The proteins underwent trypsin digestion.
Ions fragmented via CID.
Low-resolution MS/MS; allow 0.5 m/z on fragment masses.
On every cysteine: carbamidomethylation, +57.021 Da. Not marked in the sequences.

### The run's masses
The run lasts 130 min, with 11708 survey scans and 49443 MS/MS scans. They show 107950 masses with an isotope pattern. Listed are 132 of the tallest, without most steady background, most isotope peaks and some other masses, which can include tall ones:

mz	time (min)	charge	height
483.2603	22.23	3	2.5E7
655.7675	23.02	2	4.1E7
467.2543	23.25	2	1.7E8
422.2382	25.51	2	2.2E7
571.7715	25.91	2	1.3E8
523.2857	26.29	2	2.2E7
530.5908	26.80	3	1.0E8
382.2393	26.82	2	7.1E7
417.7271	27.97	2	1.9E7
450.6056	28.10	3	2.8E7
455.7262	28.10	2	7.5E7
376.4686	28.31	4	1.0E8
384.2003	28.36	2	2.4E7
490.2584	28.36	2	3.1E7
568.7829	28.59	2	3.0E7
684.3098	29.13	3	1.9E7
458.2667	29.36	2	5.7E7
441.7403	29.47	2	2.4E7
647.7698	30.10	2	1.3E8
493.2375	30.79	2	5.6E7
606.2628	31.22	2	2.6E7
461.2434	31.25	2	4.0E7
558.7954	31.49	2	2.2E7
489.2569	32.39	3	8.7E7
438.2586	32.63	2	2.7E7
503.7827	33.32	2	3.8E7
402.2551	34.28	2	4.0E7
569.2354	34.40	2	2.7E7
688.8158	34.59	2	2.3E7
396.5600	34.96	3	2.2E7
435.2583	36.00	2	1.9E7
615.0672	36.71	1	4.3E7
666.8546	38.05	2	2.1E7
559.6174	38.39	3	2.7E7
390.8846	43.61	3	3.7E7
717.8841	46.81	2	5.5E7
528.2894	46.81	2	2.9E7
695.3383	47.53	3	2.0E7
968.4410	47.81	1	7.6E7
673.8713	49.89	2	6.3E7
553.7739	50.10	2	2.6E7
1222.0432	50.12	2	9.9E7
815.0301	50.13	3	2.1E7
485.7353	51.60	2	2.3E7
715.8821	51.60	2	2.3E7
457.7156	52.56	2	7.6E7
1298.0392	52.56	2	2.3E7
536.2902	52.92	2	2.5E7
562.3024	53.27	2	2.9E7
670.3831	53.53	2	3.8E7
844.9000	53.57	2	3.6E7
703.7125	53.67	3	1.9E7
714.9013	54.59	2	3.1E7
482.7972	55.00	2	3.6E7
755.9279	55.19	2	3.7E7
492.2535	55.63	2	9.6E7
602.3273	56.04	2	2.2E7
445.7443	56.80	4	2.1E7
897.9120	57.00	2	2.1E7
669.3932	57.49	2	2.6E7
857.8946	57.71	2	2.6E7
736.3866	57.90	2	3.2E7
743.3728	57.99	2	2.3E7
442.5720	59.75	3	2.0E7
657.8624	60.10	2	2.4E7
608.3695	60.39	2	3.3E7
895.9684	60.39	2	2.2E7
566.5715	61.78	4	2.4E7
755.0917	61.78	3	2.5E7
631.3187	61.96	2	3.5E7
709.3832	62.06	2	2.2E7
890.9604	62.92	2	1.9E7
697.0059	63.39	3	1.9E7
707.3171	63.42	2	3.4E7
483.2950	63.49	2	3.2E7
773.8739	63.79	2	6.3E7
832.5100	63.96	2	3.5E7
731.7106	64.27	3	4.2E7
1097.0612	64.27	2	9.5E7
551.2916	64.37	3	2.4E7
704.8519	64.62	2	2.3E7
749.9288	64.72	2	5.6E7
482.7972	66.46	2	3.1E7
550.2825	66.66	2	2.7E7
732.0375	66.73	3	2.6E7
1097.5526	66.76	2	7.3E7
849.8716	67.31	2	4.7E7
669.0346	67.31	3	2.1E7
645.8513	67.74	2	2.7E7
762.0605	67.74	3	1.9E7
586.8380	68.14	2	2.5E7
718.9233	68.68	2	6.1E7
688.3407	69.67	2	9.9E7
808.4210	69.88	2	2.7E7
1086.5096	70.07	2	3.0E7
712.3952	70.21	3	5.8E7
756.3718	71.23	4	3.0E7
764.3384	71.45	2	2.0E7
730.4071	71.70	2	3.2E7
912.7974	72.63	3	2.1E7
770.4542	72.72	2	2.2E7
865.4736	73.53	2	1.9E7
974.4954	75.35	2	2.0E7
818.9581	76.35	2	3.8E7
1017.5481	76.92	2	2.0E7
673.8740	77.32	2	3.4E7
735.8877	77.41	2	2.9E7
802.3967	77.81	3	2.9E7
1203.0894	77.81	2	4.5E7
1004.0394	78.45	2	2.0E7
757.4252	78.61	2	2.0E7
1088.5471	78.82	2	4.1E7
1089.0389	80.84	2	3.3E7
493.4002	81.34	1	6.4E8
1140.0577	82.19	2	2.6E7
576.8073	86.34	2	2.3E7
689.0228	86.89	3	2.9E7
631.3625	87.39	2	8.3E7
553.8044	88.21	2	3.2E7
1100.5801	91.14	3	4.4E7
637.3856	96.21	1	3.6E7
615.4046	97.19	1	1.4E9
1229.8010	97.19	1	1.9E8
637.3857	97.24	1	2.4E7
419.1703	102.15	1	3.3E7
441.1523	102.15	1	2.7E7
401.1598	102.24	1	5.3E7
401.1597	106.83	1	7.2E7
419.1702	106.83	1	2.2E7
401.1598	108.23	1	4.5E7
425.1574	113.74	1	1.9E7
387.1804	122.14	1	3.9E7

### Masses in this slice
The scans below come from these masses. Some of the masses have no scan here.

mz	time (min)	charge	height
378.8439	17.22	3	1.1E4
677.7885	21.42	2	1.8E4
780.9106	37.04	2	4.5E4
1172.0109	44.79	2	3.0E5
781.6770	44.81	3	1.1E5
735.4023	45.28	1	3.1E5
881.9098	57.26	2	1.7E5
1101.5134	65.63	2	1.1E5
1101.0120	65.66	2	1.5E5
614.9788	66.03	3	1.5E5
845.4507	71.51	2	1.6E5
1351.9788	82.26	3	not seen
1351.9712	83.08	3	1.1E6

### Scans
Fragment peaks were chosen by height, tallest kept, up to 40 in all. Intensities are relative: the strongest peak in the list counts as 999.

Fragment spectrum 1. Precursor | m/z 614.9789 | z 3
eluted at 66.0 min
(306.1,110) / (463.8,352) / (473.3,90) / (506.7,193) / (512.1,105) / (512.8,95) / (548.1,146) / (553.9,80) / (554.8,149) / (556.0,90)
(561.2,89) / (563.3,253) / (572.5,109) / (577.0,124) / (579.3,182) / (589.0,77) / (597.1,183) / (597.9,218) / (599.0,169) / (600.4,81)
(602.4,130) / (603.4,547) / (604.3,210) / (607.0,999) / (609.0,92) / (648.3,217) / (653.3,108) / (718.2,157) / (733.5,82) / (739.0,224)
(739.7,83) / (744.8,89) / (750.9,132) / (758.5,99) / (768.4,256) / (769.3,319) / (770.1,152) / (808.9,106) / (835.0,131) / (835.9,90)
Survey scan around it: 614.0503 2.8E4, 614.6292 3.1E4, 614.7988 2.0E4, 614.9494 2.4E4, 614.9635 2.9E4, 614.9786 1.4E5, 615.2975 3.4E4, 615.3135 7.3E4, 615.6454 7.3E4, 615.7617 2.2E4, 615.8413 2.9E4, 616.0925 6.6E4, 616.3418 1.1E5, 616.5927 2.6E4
Sequence: GTTDCLGHVALVAELMR 90%
Matched peaks: 769.3: b15++; 563.3: b11++; 648.3: b6+ or b13++; 506.7: b10++; 718.2: y6+; 548.1: y4+; 835.0: b16++; 306.1: y2+; 609.0: prec-H2O+++; 589.0: y11-H2O++

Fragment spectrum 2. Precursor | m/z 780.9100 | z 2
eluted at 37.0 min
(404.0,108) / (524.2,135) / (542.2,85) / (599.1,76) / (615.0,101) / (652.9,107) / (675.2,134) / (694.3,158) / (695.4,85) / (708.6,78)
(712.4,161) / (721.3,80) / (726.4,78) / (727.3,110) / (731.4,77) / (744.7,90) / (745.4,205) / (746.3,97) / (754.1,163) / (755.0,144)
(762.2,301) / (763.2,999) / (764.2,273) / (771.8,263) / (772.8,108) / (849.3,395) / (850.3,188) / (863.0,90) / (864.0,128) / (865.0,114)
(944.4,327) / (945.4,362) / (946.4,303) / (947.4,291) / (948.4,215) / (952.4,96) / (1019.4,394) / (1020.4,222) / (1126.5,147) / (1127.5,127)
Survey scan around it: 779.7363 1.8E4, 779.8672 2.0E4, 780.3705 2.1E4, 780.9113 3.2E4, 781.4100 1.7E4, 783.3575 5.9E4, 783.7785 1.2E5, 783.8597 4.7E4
Sequence: VLETVGISSEQAEAK 90%
Matched peaks: 849.3: y8+; 1019.4: y10+; 762.2: y7+; 771.8: prec-H2O++; 1020.4: y10+ isotope; 850.3: y8+ isotope; 712.4: b7+; 694.3: b7-H2O+; 1126.5: b11-NH3+; 524.2: b5-H2O+; 675.2: y6+; 1127.5: b11-NH3+ isotope; 695.4: b7-H2O+ isotope; 542.2: b5+; 731.4: y14++; 599.1: b6+

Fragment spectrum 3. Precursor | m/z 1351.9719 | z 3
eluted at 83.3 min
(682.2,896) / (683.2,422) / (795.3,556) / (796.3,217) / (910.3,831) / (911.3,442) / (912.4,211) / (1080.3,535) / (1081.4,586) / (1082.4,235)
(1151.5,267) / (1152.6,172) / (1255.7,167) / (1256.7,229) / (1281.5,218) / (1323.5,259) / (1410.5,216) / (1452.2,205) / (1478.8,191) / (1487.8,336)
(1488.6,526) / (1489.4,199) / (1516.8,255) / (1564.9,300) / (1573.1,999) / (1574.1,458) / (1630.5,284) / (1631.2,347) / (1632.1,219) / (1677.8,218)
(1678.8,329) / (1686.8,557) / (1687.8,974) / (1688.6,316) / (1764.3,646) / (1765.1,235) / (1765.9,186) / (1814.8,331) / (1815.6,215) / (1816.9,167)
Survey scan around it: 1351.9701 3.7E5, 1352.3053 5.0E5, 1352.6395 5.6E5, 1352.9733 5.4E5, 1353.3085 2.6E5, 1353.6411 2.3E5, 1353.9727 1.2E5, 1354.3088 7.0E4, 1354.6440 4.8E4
Sequence: VTLITPSGKQEVECPDDQ(deam)YILDAAEEAGIDLPYSCR 40%; or VTLITPSGKQ(deam)EVECPDDQYILDAAEEAGIDLPYSCR 25%
Positional isomers that this scan does not fully resolve.
Matched peaks (top candidate): 1573.1: b29++; 682.2: y5+; 910.3: y7+; 1081.4: b19++; 1686.8: b31++; 795.3: y6+; 1080.3: y9+; 911.3: y7+ isotope; 683.2: y5+ isotope; 1487.8: b27++; 1814.8: y32++; 1630.5: b30++; 1151.5: y10+; 1323.5: b24++; 1256.7: y22++; 1677.8: b31-H2O++; 796.3: y6+ isotope; 1452.2: b26++; 1478.8: b27-H2O++; 1152.6: y10+ isotope; 1816.9: b33++

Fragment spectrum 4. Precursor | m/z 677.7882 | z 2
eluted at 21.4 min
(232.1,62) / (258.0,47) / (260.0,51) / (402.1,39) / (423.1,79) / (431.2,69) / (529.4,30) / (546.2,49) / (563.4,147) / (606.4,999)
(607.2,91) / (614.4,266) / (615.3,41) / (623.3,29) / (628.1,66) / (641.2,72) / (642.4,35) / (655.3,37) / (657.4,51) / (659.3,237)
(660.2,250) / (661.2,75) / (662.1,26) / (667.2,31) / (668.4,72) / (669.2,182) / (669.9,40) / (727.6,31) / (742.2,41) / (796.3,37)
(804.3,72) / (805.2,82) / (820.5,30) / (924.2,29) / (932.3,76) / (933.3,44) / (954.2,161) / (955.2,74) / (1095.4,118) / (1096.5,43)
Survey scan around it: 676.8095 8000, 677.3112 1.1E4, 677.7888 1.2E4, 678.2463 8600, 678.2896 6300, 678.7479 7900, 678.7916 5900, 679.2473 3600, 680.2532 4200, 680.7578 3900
Sequence: CVYQEEDQQR 99%
Matched peaks: 1095.4: y8+; 423.1: b3+; 932.3: y7+; 804.3: y6+; 431.2: y3+; 232.1: a2+; 260.0: b2+; 546.2: y4+; 933.3: y7+ isotope; 1096.5: y8+ isotope; 924.2: b7+

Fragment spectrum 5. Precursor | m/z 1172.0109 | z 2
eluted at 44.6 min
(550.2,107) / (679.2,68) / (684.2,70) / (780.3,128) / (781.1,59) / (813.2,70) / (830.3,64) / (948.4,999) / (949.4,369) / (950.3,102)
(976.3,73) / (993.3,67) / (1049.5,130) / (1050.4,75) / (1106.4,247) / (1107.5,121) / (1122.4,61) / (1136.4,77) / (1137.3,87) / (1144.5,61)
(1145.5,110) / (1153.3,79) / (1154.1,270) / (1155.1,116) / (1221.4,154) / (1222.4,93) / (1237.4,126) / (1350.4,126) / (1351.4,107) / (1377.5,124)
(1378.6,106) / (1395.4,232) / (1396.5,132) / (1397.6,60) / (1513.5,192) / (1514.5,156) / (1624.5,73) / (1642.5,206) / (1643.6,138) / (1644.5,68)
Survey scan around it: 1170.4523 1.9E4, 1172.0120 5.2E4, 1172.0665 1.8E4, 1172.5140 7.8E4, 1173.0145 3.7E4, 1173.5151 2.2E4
Sequence: MLNDGAVEYEDGTPATESQMGK 90%
Matched peaks: 948.4: y9+; 949.4: y9+ isotope; 1106.4: y11+; 1395.4: b13+; 1642.5: y15+; 1513.5: y14+; 1514.5: y14+ isotope; 1221.4: y12+; 1643.6: y15+ isotope; 1396.5: b13+ isotope; 1049.5: y10+; 780.3: y7+; 1237.4: b11+; 1350.4: y13+; 1377.5: b13-H2O+; 1107.5: y11+ isotope; 550.2: y5+; 1351.4: y13+ isotope; 1378.6: b13-H2O+ isotope; 1222.4: y12+ isotope; 1050.4: y10+ isotope; 1624.5: y15-H2O+; 976.3: b9-NH3+; 813.2: b8-NH3+; 684.2: b7-NH3+; 679.2: y6+; 993.3: b9+; 830.3: b8+; 1122.4: b10+; 781.1: y7+ isotope

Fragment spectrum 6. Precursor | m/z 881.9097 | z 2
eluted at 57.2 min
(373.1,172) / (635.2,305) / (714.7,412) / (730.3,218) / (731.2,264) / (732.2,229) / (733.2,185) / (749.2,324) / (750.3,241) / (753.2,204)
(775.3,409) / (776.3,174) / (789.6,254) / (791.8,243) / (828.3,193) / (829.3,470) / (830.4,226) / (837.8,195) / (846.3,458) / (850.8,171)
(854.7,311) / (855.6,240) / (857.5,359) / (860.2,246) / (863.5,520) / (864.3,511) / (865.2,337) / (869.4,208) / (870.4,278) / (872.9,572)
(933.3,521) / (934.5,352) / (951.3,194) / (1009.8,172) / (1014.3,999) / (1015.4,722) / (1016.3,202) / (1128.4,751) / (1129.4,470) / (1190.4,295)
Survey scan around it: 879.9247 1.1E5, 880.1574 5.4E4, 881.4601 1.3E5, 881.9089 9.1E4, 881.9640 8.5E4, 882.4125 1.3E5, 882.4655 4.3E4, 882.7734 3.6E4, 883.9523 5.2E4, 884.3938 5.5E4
Sequence: WADYVNPGCVDIEPK 90%
Matched peaks: 1014.3: y9+; 1128.4: y10+; 1015.4: y9+ isotope; 872.9: prec-H2O++; 829.3: b7-NH3+; 1129.4: y10+ isotope; 846.3: b7+; 749.2: b6+; 635.2: b5+; 731.2: b6-H2O+; 830.4: b7-NH3+ isotope; 753.2: y13++; 828.3: b7-H2O+; 373.1: b3+ or y3+

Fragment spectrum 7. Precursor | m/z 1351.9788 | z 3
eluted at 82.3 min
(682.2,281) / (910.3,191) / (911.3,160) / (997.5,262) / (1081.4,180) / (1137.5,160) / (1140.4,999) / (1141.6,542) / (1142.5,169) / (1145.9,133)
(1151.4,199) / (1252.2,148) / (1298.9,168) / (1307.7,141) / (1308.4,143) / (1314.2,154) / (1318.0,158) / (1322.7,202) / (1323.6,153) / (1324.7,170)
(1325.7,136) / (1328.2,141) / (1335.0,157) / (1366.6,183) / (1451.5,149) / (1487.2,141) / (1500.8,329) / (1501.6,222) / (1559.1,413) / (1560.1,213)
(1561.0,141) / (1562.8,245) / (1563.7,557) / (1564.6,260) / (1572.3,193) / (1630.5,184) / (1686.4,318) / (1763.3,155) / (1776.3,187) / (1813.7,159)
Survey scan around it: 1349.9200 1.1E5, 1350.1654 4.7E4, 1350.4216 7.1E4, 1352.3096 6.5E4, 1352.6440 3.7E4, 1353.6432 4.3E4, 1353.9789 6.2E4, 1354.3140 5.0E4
Sequence: VTLITPSGKQEVECPDDQYILDAAEEAGIDLPYSCR at M+1 90%
Matched peaks: 1563.7: b29-NH3++ or b29-H2O++; 1686.4: b31++; 682.2: y5+; 997.5: a10+; 1322.7: b24++; 1151.4: y10+; 1572.3: b29++; 910.3: y7+; 1081.4: b19++; 1137.5: b20++ or b11-NH3+; 1813.7: y32++; 1763.3: y31++; 1451.5: b26++; 1487.2: b27++

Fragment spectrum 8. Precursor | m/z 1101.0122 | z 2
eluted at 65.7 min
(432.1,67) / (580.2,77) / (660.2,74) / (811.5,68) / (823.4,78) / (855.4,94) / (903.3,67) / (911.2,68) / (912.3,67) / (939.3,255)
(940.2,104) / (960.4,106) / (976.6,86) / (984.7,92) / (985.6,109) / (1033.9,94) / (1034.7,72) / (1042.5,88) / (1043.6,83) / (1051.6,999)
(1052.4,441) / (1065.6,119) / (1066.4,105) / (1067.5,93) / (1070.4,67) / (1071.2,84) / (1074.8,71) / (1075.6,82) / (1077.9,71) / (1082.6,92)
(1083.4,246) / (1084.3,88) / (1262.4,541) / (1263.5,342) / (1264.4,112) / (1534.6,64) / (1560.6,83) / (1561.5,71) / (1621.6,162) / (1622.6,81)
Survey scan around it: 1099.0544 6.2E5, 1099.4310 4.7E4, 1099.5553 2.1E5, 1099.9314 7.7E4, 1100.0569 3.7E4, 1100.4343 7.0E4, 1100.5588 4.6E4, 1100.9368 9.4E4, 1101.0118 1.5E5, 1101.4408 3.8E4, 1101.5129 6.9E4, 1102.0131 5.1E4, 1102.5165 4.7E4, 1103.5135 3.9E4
Sequence: DGYMISSGQPVNEYIDSAVR 90%
Matched peaks: 1262.4: y11+; 1263.5: y11+ isotope; 939.3: b9+; 1621.6: y15+; 940.2: b9+ isotope; 1622.6: y15+ isotope; 823.4: y7+; 580.2: b5+; 660.2: y6+; 911.2: a9+; 432.1: y4+; 1534.6: y14+

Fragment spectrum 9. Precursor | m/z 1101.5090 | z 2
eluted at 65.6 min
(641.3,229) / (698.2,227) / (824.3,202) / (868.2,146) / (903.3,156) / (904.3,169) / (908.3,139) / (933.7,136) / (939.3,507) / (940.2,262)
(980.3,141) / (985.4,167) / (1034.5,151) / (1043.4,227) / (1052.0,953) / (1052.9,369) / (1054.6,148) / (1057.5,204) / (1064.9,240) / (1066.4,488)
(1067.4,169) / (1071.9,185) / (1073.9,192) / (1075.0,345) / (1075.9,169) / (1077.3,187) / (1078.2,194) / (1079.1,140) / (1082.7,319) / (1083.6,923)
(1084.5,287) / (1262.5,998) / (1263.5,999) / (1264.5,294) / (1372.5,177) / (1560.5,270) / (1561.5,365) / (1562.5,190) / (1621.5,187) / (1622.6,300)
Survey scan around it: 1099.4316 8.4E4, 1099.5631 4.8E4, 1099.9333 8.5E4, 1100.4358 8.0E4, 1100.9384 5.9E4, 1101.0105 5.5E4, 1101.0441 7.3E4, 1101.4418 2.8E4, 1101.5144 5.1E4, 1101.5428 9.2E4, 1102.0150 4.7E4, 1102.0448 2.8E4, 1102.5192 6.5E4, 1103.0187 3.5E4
Sequence: DGYMISSGQPVN(deam)EYIDSAVR 15%; or DGYMISSGQPVNEYIDSAVR at M+1 15%
Matched peaks (top candidate): 1263.5: y11+; 939.3: b9+; 1622.6: y15+; 1264.5: y11+ isotope; 940.2: b9+ isotope

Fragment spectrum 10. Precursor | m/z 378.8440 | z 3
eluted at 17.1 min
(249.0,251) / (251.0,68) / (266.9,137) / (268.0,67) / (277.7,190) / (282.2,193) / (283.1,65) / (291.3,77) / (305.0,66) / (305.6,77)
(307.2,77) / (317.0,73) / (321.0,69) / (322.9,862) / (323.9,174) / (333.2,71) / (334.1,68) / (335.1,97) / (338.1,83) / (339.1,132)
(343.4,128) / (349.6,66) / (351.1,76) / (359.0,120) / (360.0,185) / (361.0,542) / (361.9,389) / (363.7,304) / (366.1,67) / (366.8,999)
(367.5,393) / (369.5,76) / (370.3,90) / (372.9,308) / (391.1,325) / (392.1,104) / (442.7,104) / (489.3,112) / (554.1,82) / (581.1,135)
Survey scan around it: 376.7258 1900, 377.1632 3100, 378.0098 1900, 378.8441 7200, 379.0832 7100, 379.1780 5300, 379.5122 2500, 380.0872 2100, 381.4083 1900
Sequence: RSYSSYDTR 85%
Matched peaks: 391.1: y3+; 363.7: b6-H2O++; 282.2: b5-H2O++; 277.7: y4++; 581.1: b5+; 392.1: y3+ isotope; 554.1: y4+

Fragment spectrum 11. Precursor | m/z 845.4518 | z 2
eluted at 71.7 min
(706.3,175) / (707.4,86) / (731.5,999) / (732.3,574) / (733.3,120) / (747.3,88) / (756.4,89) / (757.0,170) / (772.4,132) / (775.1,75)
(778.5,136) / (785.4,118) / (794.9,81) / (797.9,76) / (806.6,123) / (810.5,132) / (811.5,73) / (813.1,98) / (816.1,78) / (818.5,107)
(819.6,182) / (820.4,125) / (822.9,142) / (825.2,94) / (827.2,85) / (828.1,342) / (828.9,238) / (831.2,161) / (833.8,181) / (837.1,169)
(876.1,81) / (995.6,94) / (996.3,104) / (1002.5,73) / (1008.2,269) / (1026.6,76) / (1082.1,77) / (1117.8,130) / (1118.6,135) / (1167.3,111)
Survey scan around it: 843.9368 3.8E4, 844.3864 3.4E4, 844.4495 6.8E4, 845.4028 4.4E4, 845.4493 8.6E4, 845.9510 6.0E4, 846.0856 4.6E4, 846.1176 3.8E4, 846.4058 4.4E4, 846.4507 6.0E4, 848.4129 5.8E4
Sequence: MVDIPLSNIPEAVYK at M+1 45%; or LNSELLSNLGNFVNR 10%
Different peptides fit this precursor.
Matched peaks (top candidate): 819.6: y7+; 706.3: y6+; 756.4: b7+; 707.4: y6+ isotope; 1002.5: y9-H2O+

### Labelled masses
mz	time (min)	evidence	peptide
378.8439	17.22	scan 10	RSYSSYDTR
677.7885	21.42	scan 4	CVYQEEDQQR
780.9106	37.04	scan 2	VLETVGISSEQAEAK
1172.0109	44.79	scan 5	MLNDGAVEYEDGTPATESQMGK
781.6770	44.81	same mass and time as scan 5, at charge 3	MLNDGAVEYEDGTPATESQMGK
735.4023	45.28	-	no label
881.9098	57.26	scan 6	WADYVNPGCVDIEPK
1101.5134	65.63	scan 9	DGYMISSGQPVN(deam)EYIDSAVR (only a guess)
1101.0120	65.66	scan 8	DGYMISSGQPVNEYIDSAVR
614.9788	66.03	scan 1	GTTDCLGHVALVAELMR
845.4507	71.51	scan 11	MVDIPLSNIPEAVYK at M+1 (only a guess)
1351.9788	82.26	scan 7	VTLITPSGKQEVECPDDQYILDAAEEAGIDLPYSCR at M+1
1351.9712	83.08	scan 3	VTLITPSGKQEVECPDDQ(deam)YILDAAEEAGIDLPYSCR (only a guess)